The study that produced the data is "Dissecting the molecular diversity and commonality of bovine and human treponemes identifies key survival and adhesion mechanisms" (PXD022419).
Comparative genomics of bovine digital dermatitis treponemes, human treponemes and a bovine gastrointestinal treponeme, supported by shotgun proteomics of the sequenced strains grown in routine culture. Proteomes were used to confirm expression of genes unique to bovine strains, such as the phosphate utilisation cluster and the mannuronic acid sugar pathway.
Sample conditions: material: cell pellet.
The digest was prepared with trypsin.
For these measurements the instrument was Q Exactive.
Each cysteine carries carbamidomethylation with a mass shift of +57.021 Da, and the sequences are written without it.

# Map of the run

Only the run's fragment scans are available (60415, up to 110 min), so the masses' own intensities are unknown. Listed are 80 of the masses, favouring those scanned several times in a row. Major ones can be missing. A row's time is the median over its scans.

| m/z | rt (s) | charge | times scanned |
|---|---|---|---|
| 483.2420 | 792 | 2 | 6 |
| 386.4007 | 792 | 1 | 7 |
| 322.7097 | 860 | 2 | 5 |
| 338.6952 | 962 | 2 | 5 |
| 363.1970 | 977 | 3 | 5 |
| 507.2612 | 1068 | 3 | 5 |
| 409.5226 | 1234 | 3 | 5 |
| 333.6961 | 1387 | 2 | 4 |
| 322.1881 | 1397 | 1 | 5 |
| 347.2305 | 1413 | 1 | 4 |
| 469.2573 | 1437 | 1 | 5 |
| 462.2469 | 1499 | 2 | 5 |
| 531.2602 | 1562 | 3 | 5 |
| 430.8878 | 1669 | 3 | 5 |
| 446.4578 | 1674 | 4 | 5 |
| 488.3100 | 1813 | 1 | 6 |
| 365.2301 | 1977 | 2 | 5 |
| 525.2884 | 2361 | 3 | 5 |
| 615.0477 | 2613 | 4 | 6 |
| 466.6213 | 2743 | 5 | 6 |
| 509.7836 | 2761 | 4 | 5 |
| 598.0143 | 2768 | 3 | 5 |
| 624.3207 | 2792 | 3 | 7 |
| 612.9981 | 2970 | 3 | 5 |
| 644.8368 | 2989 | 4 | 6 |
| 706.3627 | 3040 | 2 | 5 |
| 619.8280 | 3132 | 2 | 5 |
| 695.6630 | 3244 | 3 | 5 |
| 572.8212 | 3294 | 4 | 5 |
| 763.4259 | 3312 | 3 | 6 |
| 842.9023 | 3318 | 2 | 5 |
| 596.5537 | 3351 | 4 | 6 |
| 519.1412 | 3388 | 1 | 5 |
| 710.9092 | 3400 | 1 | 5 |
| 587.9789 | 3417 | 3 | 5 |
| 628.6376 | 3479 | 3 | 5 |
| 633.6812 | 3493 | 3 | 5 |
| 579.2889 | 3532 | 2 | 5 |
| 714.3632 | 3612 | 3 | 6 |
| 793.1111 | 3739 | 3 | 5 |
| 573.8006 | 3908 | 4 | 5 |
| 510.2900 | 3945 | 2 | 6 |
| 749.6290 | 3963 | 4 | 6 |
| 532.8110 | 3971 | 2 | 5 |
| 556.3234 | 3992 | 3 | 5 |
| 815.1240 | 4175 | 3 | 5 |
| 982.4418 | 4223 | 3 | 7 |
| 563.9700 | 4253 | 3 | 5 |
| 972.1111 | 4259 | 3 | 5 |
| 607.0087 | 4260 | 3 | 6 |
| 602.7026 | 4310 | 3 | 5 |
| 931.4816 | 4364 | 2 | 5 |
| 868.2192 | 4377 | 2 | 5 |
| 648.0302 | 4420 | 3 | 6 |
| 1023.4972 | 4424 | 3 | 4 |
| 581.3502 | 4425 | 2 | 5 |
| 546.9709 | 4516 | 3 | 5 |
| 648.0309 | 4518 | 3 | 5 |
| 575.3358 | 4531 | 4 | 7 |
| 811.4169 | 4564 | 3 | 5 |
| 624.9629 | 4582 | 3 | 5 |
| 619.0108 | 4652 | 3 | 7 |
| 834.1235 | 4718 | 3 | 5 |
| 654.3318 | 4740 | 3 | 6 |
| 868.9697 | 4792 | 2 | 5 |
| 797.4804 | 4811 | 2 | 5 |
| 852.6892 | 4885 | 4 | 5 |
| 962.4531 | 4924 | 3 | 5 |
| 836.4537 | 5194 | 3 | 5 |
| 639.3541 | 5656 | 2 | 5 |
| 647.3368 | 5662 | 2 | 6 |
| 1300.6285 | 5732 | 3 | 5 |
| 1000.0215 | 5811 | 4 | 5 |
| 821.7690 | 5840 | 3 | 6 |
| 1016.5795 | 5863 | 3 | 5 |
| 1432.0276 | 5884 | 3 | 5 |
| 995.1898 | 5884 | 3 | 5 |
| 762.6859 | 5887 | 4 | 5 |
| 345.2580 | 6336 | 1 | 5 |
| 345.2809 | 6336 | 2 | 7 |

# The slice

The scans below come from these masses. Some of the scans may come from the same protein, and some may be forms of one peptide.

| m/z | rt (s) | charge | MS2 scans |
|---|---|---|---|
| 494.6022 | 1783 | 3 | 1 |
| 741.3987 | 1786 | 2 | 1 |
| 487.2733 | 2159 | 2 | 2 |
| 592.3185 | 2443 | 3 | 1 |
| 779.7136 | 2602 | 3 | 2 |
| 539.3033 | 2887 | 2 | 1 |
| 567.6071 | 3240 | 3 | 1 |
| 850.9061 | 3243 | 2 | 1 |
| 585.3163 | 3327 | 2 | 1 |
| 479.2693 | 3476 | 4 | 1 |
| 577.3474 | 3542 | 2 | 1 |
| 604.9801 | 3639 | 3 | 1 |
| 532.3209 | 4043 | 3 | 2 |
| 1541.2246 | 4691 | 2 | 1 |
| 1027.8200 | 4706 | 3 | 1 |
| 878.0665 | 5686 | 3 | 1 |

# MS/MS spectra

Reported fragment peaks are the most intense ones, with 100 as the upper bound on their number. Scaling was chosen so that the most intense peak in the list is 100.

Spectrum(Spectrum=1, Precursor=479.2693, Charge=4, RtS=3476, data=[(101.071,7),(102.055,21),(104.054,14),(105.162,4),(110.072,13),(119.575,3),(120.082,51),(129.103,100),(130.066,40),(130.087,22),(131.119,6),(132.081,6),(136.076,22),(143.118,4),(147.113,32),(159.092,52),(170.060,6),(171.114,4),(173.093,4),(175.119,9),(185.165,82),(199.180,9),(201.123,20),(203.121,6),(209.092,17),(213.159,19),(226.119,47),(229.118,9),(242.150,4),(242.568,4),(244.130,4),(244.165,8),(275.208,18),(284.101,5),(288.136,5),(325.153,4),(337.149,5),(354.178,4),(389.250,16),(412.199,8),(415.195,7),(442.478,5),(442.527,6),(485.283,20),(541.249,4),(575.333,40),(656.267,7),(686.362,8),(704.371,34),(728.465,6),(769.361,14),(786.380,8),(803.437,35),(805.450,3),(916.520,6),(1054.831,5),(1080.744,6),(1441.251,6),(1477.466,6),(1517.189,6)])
Best match: VLQDKWDLLVEWNKK
Assignment confidence: 0.99
Source protein: Uncharacterized protein (TPHV1_50034, A0A0B7GVQ7, Treponema phagedenis)
Peak annotations:
y1-H2O: 129.10
a2: 185.17
Imm-W: 159.09
y4: 575.33
y6: 803.44
y5: 704.37
y1: 147.11
y1-NH3: 130.09
Imm-E: 102.06
b2: 213.16
y2: 275.21
y3: 389.25
y5-H2O: 686.36
Imm-Q: 101.07
int. WDL: 415.20
y7: 916.52

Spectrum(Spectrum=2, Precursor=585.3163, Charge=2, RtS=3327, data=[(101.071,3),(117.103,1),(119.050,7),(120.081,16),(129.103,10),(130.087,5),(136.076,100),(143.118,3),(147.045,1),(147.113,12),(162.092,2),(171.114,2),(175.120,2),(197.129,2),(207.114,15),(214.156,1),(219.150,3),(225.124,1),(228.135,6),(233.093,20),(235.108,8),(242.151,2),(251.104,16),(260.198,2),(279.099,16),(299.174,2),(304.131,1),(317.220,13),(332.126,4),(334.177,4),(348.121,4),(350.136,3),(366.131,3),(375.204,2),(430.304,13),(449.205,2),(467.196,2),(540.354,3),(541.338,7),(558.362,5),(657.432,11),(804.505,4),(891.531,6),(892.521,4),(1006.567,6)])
Best match: YDSFVQLGLK
Assignment confidence: 0.99
Source protein: Uncharacterized protein (TPHV1_50034, A0A0B7GVQ7, Treponema phagedenis)
Peak annotations:
Imm-Y: 136.08
Imm-F: 120.08
a2: 251.10
b2: 279.10
int. SF-CO: 207.11
y4: 430.30
y3: 317.22
y1: 147.11
y6: 657.43
y1-H2O: 129.10
int. SF: 235.11
y5-NH3: 541.34
y8: 891.53
y9: 1006.57
int. VQ: 228.14
y1-NH3: 130.09
y5: 558.36
int. DSF-H2O: 332.13
b3-H2O: 348.12
int. SFV: 334.18
y7: 804.51
int. LG-CO: 143.12
int. DSF: 350.14
Imm-Q: 101.07
b3: 366.13
int. QL: 242.15
int. QLG: 299.17
y2: 260.20
int. DSFV: 449.21
int. LG: 171.11
int. FVQ: 375.20
int. QL-CO: 214.16

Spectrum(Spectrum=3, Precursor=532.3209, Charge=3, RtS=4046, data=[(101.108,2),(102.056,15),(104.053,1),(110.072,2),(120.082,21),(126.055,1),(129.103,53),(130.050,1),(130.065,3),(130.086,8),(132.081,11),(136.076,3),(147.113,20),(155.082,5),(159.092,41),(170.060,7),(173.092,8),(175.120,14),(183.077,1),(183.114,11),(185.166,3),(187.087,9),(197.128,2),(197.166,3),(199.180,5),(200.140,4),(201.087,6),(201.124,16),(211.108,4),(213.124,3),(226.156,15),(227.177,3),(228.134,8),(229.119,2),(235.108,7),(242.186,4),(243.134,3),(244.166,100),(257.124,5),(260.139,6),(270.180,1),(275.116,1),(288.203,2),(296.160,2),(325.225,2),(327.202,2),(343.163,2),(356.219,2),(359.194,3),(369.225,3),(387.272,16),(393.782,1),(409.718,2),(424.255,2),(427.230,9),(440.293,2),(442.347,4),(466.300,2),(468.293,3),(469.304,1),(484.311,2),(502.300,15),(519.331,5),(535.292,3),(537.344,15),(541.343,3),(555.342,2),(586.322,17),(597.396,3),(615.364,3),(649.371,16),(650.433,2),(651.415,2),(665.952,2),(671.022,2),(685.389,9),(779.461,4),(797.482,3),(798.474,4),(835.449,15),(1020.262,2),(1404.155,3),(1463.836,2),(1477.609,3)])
Best match: EALKLLELVNLDPK
Assignment confidence: 0.99
Source protein: Uncharacterized protein (TPHV1_50034, A0A0B7GVQ7, Treponema phagedenis)
Peak annotations:
y2: 244.17
y1-H2O: 129.10
y1: 147.11
y5: 586.32
b5-H2O: 537.34
y2-H2O: 226.16
a1: 102.06
y6: 685.39
a2: 173.09
y1-NH3: 130.09
b2: 201.09
b7-H2O: 779.46
y7: 798.47
b4-NH3 2+: 213.12
b7: 797.48
y3: 359.19
Imm-K: 101.11
int. LVN: 327.20
b4-H2O: 424.26
int. LLE: 356.22
b6-NH3: 651.42
int. NLD: 343.16
b3-H2O: 296.16
int. KLLE: 484.31
b2-H2O: 183.08
int. LLEL: 469.30
Likely co-fragmented peptide: EVWFDVLR [z=2] - y1 175.12, b2 229.12, y2 288.20, y3 387.27, y4 502.30, y5 649.37, y6 835.45

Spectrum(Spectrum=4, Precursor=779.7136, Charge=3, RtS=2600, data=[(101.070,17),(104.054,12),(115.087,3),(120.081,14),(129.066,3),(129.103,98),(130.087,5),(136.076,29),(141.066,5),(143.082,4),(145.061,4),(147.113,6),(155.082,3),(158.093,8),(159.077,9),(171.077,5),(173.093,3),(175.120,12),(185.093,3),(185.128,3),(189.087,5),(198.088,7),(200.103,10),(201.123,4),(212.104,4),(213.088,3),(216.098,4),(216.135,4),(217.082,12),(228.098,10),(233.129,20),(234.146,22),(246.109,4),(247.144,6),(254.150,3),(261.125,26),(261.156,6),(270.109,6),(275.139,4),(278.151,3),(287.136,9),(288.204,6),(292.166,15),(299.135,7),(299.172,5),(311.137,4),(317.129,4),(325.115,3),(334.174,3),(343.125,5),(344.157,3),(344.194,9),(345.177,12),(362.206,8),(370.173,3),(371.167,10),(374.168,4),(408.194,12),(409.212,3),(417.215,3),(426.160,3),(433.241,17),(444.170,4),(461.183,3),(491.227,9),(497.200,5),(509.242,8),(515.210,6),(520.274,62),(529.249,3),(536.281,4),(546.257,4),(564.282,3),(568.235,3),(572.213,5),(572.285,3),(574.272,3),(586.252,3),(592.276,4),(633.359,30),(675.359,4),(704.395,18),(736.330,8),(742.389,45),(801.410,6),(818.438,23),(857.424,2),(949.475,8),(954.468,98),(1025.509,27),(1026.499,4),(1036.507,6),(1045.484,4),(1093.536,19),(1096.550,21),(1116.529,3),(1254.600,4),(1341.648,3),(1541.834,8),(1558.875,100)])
Best match: YKPYFTTGSAQGSMNAISAQSK
Assignment confidence: 0.99
Source protein: Uncharacterized protein (TPHV1_50034, A0A0B7GVQ7, Treponema phagedenis)
Peak annotations:
y1-H2O: 129.10
y5: 520.27
y6: 633.36
Imm-Y: 136.08
y8: 818.44
y2: 234.15
y11: 1093.54
y7: 704.40
Imm-Q: 101.07
y4: 433.24
b2: 292.17
Imm-F: 120.08
int. PYF: 408.19
y3-NH3: 345.18
Imm-M: 104.05
int. TGS-H2O: 228.10
int. SAQ: 287.14
y3-H2O: 344.19
y9: 949.48
int. PYFT: 509.24
y3: 362.21
int. GSA-H2O: 198.09
y1: 147.11
y8-NH3: 801.41
y10: 1036.51
y1-NH3: 130.09
int. NAI: 299.17
int. SAQS: 374.17
int. MNA: 317.13
b2-NH3: 275.14
y2-H2O: 216.14
int. TGS: 246.11
int. GSA: 216.10
b10: 1116.53
int. GSAQ: 344.16
y3-NH3 2+: 173.09
Likely co-fragmented peptide: TDSGTAAPDGLYAYR [z=2] - y1 175.12, b2 217.08, y4 572.29, y6 742.39, y8 954.47, y9 1025.51, y10 1096.55, y13 1341.65

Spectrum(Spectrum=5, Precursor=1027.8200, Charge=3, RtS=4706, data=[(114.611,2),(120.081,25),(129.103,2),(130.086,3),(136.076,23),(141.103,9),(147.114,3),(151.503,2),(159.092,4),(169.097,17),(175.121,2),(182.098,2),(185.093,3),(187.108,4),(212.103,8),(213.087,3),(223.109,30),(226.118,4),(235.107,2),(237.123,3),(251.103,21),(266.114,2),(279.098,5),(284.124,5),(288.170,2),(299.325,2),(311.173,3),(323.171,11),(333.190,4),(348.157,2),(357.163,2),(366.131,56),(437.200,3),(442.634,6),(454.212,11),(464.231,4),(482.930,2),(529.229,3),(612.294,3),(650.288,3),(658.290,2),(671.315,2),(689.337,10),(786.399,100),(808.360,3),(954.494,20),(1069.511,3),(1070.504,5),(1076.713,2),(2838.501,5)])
Best match: SYDVPAFSQGTFFTTYTVDPAPPQMWK
Assignment confidence: 0.90
Source protein: Uncharacterized protein (TPHV1_50034, A0A0B7GVQ7, Treponema phagedenis)
Peak annotations:
y6: 786.40
b3: 366.13
a2: 223.11
Imm-F: 120.08
Imm-Y: 136.08
b2: 251.10
y8: 954.49
int. PA: 169.10
int. PPQM: 454.21
int. PPQ: 323.17
y5: 689.34
int. PA-CO: 141.10
int. YD: 279.10
int. DPA: 284.12
int. PQ: 226.12
Imm-W: 159.09
y3: 464.23
y2: 333.19
y1-NH3: 130.09
int. DP-CO: 185.09
y9: 1069.51
int. DP: 213.09
y1: 147.11
int. PQM: 357.16
y1-H2O: 129.10
int. FS: 235.11

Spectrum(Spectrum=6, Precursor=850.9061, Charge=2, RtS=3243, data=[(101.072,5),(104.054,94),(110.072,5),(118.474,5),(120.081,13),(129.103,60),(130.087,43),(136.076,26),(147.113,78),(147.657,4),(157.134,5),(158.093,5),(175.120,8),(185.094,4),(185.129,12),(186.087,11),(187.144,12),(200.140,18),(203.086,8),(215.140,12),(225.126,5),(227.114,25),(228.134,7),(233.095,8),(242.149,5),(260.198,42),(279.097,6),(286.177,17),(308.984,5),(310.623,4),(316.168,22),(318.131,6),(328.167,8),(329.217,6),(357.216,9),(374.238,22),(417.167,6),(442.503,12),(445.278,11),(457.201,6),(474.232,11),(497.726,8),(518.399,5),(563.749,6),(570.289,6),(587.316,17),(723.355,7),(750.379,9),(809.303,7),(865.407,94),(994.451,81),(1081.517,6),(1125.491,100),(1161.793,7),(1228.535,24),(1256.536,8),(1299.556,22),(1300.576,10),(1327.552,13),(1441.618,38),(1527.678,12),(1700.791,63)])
Best match: SRTEIYDEMMANLK
Assignment confidence: 0.99
Source protein: Uncharacterized protein (TPHV1_50034, A0A0B7GVQ7, Treponema phagedenis)
Peak annotations:
b9: 1125.49
b7: 865.41
Imm-M: 104.05
b8: 994.45
y1: 147.11
y1-H2O: 129.10
y1-NH3: 130.09
y2: 260.20
b12: 1441.62
Imm-Y: 136.08
b2-NH3: 227.11
a10: 1228.54
y3: 374.24
int. NL-CO: 200.14
b5: 587.32
int. AN: 186.09
y4: 445.28
b4: 474.23
b6: 750.38
y3-NH3: 357.22
b8 2+: 497.73
b10: 1256.54
int. MA: 203.09
int. NL: 228.13
int. YD: 279.10
b4-NH3: 457.20
b5-NH3: 570.29
int. AN-CO: 158.09

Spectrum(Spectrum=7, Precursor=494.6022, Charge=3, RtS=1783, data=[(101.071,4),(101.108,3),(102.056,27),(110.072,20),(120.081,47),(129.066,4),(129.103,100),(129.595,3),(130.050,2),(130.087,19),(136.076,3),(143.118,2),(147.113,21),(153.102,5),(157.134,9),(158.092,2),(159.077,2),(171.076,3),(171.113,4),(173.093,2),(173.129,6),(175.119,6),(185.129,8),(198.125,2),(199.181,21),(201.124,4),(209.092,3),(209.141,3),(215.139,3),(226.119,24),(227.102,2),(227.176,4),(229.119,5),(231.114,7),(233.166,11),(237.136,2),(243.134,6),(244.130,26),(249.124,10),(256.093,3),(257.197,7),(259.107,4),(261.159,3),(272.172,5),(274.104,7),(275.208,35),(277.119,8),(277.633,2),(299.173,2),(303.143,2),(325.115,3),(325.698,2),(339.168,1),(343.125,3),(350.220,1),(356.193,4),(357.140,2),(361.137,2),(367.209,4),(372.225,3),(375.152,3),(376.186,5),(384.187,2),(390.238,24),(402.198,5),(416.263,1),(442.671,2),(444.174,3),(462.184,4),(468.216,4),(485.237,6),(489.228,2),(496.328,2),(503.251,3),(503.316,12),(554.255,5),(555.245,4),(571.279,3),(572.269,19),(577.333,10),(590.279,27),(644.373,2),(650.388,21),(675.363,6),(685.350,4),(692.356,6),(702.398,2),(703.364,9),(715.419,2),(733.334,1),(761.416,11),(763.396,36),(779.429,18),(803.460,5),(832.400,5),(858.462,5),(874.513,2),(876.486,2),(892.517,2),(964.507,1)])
Best match: KTGDTSIEFIDKK
Assignment confidence: 0.99
Source protein: Uncharacterized protein (TPHV1_50034, A0A0B7GVQ7, Treponema phagedenis)
Peak annotations:
y1-H2O: 129.10
Imm-F: 120.08
y2: 275.21
Imm-E: 102.06
b6: 590.28
y3: 390.24
y5: 650.39
y1: 147.11
b6-H2O: 572.27
y1-NH3: 130.09
y6: 779.43
y4: 503.32
y6-H2O: 761.42
b7: 703.36
int. TGD: 274.10
y2-H2O: 257.20
b5-H2O: 485.24
b4: 402.20
int. FID: 376.19
b8: 832.40
b7-H2O: 685.35
int. TGD-H2O: 256.09
a1: 101.11
y3-H2O: 372.23
int. TGDT: 375.15
b5: 503.25
y2-NH3 2+: 129.60
int. GDTS: 361.14
y7-H2O: 874.51
b4-H2O: 384.19
y5 2+: 325.70
y7: 892.52
Likely co-fragmented peptide: LIADTTTVR [z=2] - y1 175.12, b2 227.18, y5 577.33, y6 692.36, y7 763.40, y8 876.49

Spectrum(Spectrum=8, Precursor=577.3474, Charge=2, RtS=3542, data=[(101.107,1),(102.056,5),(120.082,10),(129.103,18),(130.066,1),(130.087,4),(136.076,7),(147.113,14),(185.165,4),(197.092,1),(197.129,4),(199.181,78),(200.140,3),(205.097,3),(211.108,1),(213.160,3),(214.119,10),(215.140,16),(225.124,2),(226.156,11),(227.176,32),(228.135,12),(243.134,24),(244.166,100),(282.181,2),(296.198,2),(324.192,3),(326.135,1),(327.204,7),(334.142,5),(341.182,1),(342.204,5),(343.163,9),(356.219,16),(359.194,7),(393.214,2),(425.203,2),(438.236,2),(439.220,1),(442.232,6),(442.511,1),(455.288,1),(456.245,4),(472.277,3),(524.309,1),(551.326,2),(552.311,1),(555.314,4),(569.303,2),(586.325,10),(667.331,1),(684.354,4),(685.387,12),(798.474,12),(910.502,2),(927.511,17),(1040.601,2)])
Relative to scan 3, the neutral mass is about 441.26 Da lighter. The peaks in common include that scan's y1, y2, y3, y5, y6 and y7. Shifted by that mass: that scan's b7 to 356.22 (b3 here).
Best match: LLELVNLDPK
Assignment confidence: 0.99
Source protein: Uncharacterized protein (TPHV1_50034, A0A0B7GVQ7, Treponema phagedenis)
Peak annotations:
y2: 244.17
a2: 199.18
b2: 227.18
int. LE: 243.13
y1-H2O: 129.10
y8: 927.51
int. LE-CO: 215.14
b3: 356.22
y1: 147.11
int. NL: 228.14
y7: 798.47
y6: 685.39
y2-H2O: 226.16
int. VN: 214.12
y5: 586.33
int. NLD: 343.16
y3: 359.19
int. LVN: 327.20
int. VNLD: 442.23
int. ELV: 342.20
Imm-E: 102.06
y1-NH3: 130.09
int. ELVN: 456.25
int. LV-CO: 185.17
int. NL-CO: 200.14
y4: 472.28
int. ELV-H2O: 324.19
int. LV: 213.16
y9: 1040.60
int. LE-H2O: 225.12
Imm-K: 101.11
int. LELV: 455.29
y3-H2O: 341.18

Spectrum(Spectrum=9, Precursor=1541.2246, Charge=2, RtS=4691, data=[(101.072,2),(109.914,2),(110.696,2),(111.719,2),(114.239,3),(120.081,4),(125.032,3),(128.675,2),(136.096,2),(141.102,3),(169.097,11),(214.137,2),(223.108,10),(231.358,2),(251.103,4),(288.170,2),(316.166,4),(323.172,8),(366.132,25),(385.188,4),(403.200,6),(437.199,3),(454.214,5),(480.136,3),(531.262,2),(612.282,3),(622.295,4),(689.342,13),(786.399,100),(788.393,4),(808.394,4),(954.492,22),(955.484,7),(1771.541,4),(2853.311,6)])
The same neutral mass as scan 5, at another charge and at about the same time. Shared peaks include scan 5's b2, b3, y5, y6 and y8.
Best match: SYDVPAFSQGTFFTTYTVDPAPPQMWK
Assignment confidence: 0.60
Alternative assignments: another sequence or form (0.40)
Source protein: Uncharacterized protein (TPHV1_50034, A0A0B7GVQ7, Treponema phagedenis), if the peptide is right
Peak annotations:
y6: 786.40
b3: 366.13
y8: 954.49
y5: 689.34
int. PA: 169.10
a2: 223.11
int. PPQ: 323.17
int. PAFS: 403.20
int. PPQM: 454.21
y2-NH3: 316.17
b2: 251.10
Imm-F: 120.08
int. PA-CO: 141.10
int. PAFSQ: 531.26
Imm-Q: 101.07

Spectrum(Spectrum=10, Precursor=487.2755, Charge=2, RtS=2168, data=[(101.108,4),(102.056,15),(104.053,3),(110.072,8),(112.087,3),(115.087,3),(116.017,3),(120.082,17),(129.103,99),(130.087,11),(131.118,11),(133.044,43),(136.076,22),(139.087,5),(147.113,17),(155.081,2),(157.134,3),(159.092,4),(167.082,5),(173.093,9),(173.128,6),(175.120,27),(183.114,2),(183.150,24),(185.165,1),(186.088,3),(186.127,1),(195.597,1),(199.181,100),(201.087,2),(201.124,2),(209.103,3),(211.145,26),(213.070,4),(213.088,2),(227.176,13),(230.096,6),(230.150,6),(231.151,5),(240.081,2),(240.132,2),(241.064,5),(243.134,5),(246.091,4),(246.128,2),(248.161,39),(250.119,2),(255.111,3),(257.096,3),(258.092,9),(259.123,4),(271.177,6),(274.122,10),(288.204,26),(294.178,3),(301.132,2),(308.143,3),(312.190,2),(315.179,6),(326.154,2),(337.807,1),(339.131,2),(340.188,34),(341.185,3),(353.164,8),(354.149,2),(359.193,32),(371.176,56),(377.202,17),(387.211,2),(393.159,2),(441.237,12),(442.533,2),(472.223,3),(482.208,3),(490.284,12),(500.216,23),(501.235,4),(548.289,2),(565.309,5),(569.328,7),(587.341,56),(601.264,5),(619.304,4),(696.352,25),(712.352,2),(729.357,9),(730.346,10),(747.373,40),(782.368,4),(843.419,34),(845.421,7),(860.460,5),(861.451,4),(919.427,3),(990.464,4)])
Best match: IICPLETK
Assignment confidence: 0.99
Source protein: Uncharacterized protein (TPHV1_50034, A0A0B7GVQ7, Treponema phagedenis)
Peak annotations:
a2: 199.18
y1-H2O: 129.10
int. ICP: 371.18
y5: 587.34
Imm-C(cam): 133.04
y6: 747.37
y2: 248.16
int. PLE: 340.19
y7-NH3: 843.42
y3-H2O: 359.19
int. CPLE: 500.22
y3: 377.20
y1: 147.11
Imm-E: 102.06
b2: 227.18
y4: 490.28
int. PLET: 441.24
y1-NH3: 130.09
y6-NH3: 730.35
y6-H2O: 729.36
y5-H2O: 569.33
y2-H2O: 230.15
y7: 860.46
Imm-K: 101.11
y5 2+: 294.18
b3: 387.21

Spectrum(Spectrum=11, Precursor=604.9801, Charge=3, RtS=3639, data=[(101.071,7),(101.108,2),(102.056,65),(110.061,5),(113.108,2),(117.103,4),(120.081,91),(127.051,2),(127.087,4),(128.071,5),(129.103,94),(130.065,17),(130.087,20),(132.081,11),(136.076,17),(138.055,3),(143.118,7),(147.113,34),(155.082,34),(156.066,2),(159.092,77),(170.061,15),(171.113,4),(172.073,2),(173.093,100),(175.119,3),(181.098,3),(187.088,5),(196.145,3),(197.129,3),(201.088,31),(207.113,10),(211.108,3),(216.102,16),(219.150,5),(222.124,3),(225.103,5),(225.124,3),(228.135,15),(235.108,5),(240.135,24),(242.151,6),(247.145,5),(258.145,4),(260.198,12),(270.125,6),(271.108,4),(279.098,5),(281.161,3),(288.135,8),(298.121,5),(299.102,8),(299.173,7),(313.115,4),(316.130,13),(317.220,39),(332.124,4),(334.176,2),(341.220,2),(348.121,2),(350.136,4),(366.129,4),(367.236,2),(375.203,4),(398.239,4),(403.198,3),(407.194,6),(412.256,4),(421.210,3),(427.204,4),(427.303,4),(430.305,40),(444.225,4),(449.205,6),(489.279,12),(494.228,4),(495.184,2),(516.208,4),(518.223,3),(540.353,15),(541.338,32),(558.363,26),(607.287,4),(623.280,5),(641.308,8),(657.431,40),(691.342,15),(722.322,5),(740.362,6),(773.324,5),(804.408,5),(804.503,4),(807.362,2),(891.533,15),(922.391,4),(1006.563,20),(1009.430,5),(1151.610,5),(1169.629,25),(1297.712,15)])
Compared with scan 2, the neutral mass is about 643.30 Da heavier. The peaks in common include scan 2's y2, y3, y4, y5, y6, y7, y8 and y9. Shifted by that mass: scan 2's b2 to 922.39 (b7 here), b3 to 1009.43 (b8 here).
Best match: AEWEKYDSFVQLGLK
Assignment confidence: 0.99
Source protein: Uncharacterized protein (TPHV1_50034, A0A0B7GVQ7, Treponema phagedenis)
Peak annotations:
a2: 173.09
y1-H2O: 129.10
Imm-F: 120.08
Imm-W: 159.09
Imm-E: 102.06
y6: 657.43
y4: 430.31
y3: 317.22
y1: 147.11
y5-NH3: 541.34
b2: 201.09
y5: 558.36
y10: 1169.63
int. EK-H2O: 240.14
y9: 1006.56
y1-NH3: 130.09
Imm-Y: 136.08
int. VQ: 228.14
y11: 1297.71
y8: 891.53
int. EW: 316.13
y2: 260.20
int. SF-CO: 207.11
int. EW-CO: 288.14
int. QLG: 299.17
int. LG-CO: 143.12
Imm-Q: 101.07
int. QL: 242.15
int. DSFV: 449.21
int. KYD: 407.19
int. FV: 247.15
int. SF: 235.11
b8: 1009.43
int. FV-CO: 219.15
int. EW-H2O: 298.12
y10-H2O: 1151.61
int. YD: 279.10
int. DSF: 350.14
b7: 922.39
int. DSF-H2O: 332.12
int. QLGL: 412.26
int. FVQ: 375.20
int. LG: 171.11
int. WEKY: 607.29
int. KYDS: 494.23
b4: 516.21
int. EK: 258.15
int. VQLG: 398.24
y7: 804.50
int. WEK: 444.23
int. YDS: 366.13
int. EKY-H2O: 403.20
int. EKY: 421.21
b6: 807.36
Imm-K: 101.11
int. YDS-H2O: 348.12
int. VQL: 341.22
int. SFV: 334.18

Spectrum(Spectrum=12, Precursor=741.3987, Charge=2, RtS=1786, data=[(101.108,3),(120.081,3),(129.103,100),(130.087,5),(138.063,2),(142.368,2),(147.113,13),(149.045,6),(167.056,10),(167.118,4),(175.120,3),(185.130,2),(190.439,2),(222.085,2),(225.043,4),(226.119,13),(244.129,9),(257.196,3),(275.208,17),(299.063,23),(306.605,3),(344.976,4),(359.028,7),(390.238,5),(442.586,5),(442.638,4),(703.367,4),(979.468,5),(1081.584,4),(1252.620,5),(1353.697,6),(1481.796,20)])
The same neutral mass as scan 7, at another charge and at about the same time. The peaks in common include scan 7's b7, y1, y2 and y3.
Best match: KTGDTSIEFIDKK
Assignment confidence: 0.99
Source protein: Uncharacterized protein (TPHV1_50034, A0A0B7GVQ7, Treponema phagedenis)
Peak annotations:
y1-H2O: 129.10
precursor: 1481.80
y2: 275.21
y1: 147.11
y12: 1353.70
y1-NH3: 130.09
b9: 979.47
y3: 390.24
y11: 1252.62
b7: 703.37
y2-H2O: 257.20
Imm-F: 120.08
a1: 101.11

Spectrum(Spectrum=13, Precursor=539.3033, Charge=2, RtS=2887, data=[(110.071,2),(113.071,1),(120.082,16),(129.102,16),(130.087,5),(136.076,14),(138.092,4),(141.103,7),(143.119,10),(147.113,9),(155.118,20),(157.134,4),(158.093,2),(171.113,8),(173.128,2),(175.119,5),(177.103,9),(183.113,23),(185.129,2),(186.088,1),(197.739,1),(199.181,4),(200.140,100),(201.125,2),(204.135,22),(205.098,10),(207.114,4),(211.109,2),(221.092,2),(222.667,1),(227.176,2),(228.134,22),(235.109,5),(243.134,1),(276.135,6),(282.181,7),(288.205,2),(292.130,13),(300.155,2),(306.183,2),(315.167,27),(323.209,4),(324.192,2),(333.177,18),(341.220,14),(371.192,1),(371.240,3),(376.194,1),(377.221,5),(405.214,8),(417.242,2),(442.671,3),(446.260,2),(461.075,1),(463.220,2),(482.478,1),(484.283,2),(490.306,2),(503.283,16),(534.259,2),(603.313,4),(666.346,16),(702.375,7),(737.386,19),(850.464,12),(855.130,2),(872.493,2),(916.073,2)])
Best match: NLLAYGIEGK
Assignment confidence: 0.99
Source protein: Uncharacterized protein (TPHV1_50034, A0A0B7GVQ7, Treponema phagedenis)
Peak annotations:
a2: 200.14
y3-H2O: 315.17
b2: 228.13
y2: 204.14
y7: 737.39
y3: 333.18
y6: 666.35
y1-H2O: 129.10
y5: 503.28
Imm-Y: 136.08
b3: 341.22
int. AYG: 292.13
y8: 850.46
int. GI-CO: 143.12
y1: 147.11
int. GI: 171.11
int. LAYG: 405.21
int. AY: 235.11
y1-NH3: 130.09
int. LL-CO: 199.18
int. AY-CO: 207.11
b3-H2O: 323.21
int. LA-CO: 157.13
y4: 446.26
int. YG: 221.09
int. YGIE: 463.22
b3-NH3: 324.19
int. LL: 227.18
int. LA: 185.13
int. GIE: 300.16
b2-NH3: 211.11
int. IE: 243.13

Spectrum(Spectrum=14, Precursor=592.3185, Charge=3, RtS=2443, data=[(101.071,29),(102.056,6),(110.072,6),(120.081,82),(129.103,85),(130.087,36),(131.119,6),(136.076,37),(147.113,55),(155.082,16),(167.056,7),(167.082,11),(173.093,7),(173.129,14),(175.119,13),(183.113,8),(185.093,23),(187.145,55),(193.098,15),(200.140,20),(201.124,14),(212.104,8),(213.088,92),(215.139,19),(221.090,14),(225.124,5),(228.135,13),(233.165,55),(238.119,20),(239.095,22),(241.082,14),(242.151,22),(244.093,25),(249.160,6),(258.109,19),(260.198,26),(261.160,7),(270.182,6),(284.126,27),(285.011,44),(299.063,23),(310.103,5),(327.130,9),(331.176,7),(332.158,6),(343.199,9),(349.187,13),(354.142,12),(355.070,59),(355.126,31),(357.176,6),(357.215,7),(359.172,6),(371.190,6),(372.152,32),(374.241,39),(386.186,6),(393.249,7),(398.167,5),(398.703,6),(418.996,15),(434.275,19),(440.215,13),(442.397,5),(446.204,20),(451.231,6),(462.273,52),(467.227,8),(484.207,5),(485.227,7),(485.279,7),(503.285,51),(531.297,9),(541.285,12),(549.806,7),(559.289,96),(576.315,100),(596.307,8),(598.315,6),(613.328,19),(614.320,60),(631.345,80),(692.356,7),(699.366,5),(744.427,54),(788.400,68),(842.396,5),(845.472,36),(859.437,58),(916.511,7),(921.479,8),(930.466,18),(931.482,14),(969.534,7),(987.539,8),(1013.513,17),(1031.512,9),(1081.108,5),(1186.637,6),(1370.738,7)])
Best match: KGYINPDAATLQENIK
Assignment confidence: 0.99
Source protein: Uncharacterized protein (TPHV1_50034, A0A0B7GVQ7, Treponema phagedenis)
Peak annotations:
b5: 576.32
b5-NH3: 559.29
int. PD: 213.09
y1-H2O: 129.10
y5: 631.35
b7: 788.40
y5-NH3: 614.32
b8: 859.44
y1: 147.11
int. TL-CO: 187.15
y6: 744.43
b4: 462.27
y4: 503.29
y3: 374.24
Imm-Y: 136.08
y1-NH3: 130.09
y7: 845.47
int. QEN: 372.15
Imm-Q: 101.07
int. PDA: 284.13
y2: 260.20
int. EN: 244.09
int. PD-CO: 185.09
int. LQ: 242.15
int. IN-CO: 200.14
int. TL: 215.14
y5-H2O: 613.33
int. QE: 258.11
a4: 434.28
b9: 930.47
b10-H2O: 1013.51
int. AT-H2O: 155.08
int. IN: 228.14
int. INPD: 440.22
b3: 349.19
int. QEN-H2O: 354.14
int. NPD: 327.13
b10: 1031.51
int. TLQ: 343.20
y9: 987.54
int. NP: 212.10
y8: 916.51
y4-H2O: 485.28
b3-H2O: 331.18
y9-H2O: 969.53
b13-H2O 2+: 692.36
y3-NH3: 357.22
int. AT: 173.09
b3-NH3: 332.16
Imm-E: 102.06
int. ENI: 357.18
b7-NH3 2+: 386.19
int. LQE: 371.19
b8-NH3: 842.40
int. NPDA: 398.17

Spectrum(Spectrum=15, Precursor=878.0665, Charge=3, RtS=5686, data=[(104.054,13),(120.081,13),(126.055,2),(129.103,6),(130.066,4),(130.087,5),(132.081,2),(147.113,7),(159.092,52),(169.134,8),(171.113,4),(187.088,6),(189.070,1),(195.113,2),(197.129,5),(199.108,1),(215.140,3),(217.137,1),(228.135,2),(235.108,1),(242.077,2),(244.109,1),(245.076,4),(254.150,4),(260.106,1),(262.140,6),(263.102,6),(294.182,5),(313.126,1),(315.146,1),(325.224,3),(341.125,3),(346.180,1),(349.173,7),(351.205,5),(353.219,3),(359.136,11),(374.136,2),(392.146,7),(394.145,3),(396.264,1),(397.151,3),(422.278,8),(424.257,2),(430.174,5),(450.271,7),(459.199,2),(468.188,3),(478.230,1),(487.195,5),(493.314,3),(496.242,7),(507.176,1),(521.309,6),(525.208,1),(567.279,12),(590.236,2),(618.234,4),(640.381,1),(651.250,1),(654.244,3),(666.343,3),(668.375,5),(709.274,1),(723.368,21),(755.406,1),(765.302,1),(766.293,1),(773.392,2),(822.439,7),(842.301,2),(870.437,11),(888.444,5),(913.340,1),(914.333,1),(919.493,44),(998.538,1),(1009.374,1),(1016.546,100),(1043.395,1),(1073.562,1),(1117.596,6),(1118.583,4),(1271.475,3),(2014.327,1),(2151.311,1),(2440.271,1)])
Best match: DGWAGMFDEFDMLTPPVGVAFSDK
Assignment confidence: 0.99
Source protein: Uncharacterized protein (TPHV1_50034, A0A0B7GVQ7, Treponema phagedenis)
Peak annotations:
y10: 1016.55
Imm-W: 159.09
y9: 919.49
y7: 723.37
Imm-F: 120.08
Imm-M: 104.05
y5: 567.28
b3: 359.14
int. PV-CO: 169.13
y8: 822.44
y3: 349.17
y4: 496.24
int. FDE: 392.15
y1: 147.11
int. PPVGV: 450.27
int. PPVGVA: 521.31
int. FD: 263.10
y11: 1117.60
y1-H2O: 129.10
y2: 262.14
int. PPVG: 351.21
y1-NH3: 130.09
int. PPV: 294.18
b5: 487.20
int. PV: 197.13
b4: 430.17
b6: 618.23
int. VA: 171.11
int. PVG: 254.15
int. DE: 245.08
b3-H2O: 341.13
b11: 1271.48
int. MFD: 394.15
y6: 666.34
int. PVGV: 353.22
int. LT: 215.14
int. PP: 195.11
int. PVGVA: 424.26
int. GVA: 228.14
int. FDE-H2O: 374.14
a5: 459.20
int. DEFD: 507.18
b7: 765.30
y4-H2O: 478.23
int. MLT: 346.18
int. TP: 199.11
b9: 1009.37
int. GWA: 315.15
int. AGM: 260.11
int. FS: 235.11
int. GW: 244.11
int. GM: 189.07
y10-H2O: 998.54

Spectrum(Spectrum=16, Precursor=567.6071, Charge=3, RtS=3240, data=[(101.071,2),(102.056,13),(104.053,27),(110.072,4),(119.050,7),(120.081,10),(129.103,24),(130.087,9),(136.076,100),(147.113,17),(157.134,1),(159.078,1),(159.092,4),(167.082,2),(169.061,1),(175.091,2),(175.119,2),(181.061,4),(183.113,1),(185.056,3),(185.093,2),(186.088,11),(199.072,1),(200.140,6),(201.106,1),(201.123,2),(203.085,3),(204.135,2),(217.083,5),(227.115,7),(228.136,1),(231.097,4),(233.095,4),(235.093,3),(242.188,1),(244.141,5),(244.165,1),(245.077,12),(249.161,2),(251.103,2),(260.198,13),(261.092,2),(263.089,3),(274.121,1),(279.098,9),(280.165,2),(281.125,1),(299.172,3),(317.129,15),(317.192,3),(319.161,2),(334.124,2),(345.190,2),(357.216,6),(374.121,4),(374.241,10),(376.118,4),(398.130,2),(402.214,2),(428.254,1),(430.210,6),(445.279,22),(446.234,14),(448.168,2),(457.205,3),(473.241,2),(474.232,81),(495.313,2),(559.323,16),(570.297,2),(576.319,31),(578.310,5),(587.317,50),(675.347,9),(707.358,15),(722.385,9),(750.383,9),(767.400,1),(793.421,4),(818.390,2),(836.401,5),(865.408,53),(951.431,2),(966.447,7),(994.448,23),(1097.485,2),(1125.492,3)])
The same neutral mass as scan 6, at another charge and at about the same time. The peaks in common include that scan's b6, b7, b8, b9, y1, y2, y3 and y4.
Best match: SRTEIYDEMMANLK
Assignment confidence: 0.99
Source protein: Uncharacterized protein (TPHV1_50034, A0A0B7GVQ7, Treponema phagedenis)
Peak annotations:
Imm-Y: 136.08
b4: 474.23
b7: 865.41
b5: 587.32
y5: 576.32
Imm-M: 104.05
y1-H2O: 129.10
b8: 994.45
y4: 445.28
y1: 147.11
a5: 559.32
y6: 707.36
int. MAN: 317.13
a4: 446.23
y2: 260.20
Imm-E: 102.06
int. DE: 245.08
int. AN: 186.09
y3: 374.24
a6: 722.39
b6: 750.38
int. YD: 279.10
y1-NH3: 130.09
b2-NH3: 227.12
int. NL-CO: 200.14
int. MANL: 430.21
y3-NH3: 357.22
int. DE-CO: 217.08
b2: 244.14
y7: 836.40
int. TE: 231.10
int. DEM: 376.12
int. EM-CO: 233.10
int. MM: 263.09
int. MM-CO: 235.09
int. MA: 203.09
a3: 317.19
b9: 1125.49
b4-NH3: 457.21
int. ANL: 299.17
b3: 345.19
int. YD-CO: 251.10
int. MMA: 334.12
int. MA-CO: 175.09
y8: 951.43
int. MMAN: 448.17
int. EM: 261.09
y7-H2O: 818.39
y2-H2O: 242.19
int. NL: 228.14
y4-NH3: 428.25

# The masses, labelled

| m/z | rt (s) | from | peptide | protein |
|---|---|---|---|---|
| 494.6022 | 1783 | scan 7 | KTGDTSIEFIDKK | Uncharacterized protein (A0A0B7GVQ7) |
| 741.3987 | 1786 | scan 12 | KTGDTSIEFIDKK | Uncharacterized protein (A0A0B7GVQ7) |
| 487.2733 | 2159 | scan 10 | IICPLETK | Uncharacterized protein (A0A0B7GVQ7) |
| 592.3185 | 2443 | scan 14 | KGYINPDAATLQENIK | Uncharacterized protein (A0A0B7GVQ7) |
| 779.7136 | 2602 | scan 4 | YKPYFTTGSAQGSMNAISAQSK | Uncharacterized protein (A0A0B7GVQ7) |
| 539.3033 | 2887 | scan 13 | NLLAYGIEGK | Uncharacterized protein (A0A0B7GVQ7) |
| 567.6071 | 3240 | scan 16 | SRTEIYDEMMANLK | Uncharacterized protein (A0A0B7GVQ7) |
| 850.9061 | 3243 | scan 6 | SRTEIYDEMMANLK | Uncharacterized protein (A0A0B7GVQ7) |
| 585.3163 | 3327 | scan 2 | YDSFVQLGLK | Uncharacterized protein (A0A0B7GVQ7) |
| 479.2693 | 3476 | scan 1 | VLQDKWDLLVEWNKK | Uncharacterized protein (A0A0B7GVQ7) |
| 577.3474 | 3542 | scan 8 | LLELVNLDPK | Uncharacterized protein (A0A0B7GVQ7) |
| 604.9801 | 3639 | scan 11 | AEWEKYDSFVQLGLK | Uncharacterized protein (A0A0B7GVQ7) |
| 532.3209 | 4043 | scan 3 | EALKLLELVNLDPK | Uncharacterized protein (A0A0B7GVQ7) |
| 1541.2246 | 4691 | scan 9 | SYDVPAFSQGTFFTTYTVDPAPPQMWK (uncertain) | Uncharacterized protein (A0A0B7GVQ7), if the peptide is right |
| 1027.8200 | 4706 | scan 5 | SYDVPAFSQGTFFTTYTVDPAPPQMWK | Uncharacterized protein (A0A0B7GVQ7) |
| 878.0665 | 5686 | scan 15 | DGWAGMFDEFDMLTPPVGVAFSDK | Uncharacterized protein (A0A0B7GVQ7) |

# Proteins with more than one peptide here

- Scans 1, 2, 3, 4, 5, 6, 7, 8, 10, 11, 12, 13, 14, 15 and 16: 13 peptides of Uncharacterized protein (TPHV1_50034, A0A0B7GVQ7, Treponema phagedenis). These scans cover residues 210-233, 237-274, 304-325, 329-342, 345-354, 358-397 and 430-458 of its 480 residues. Scan 9 may belong here too.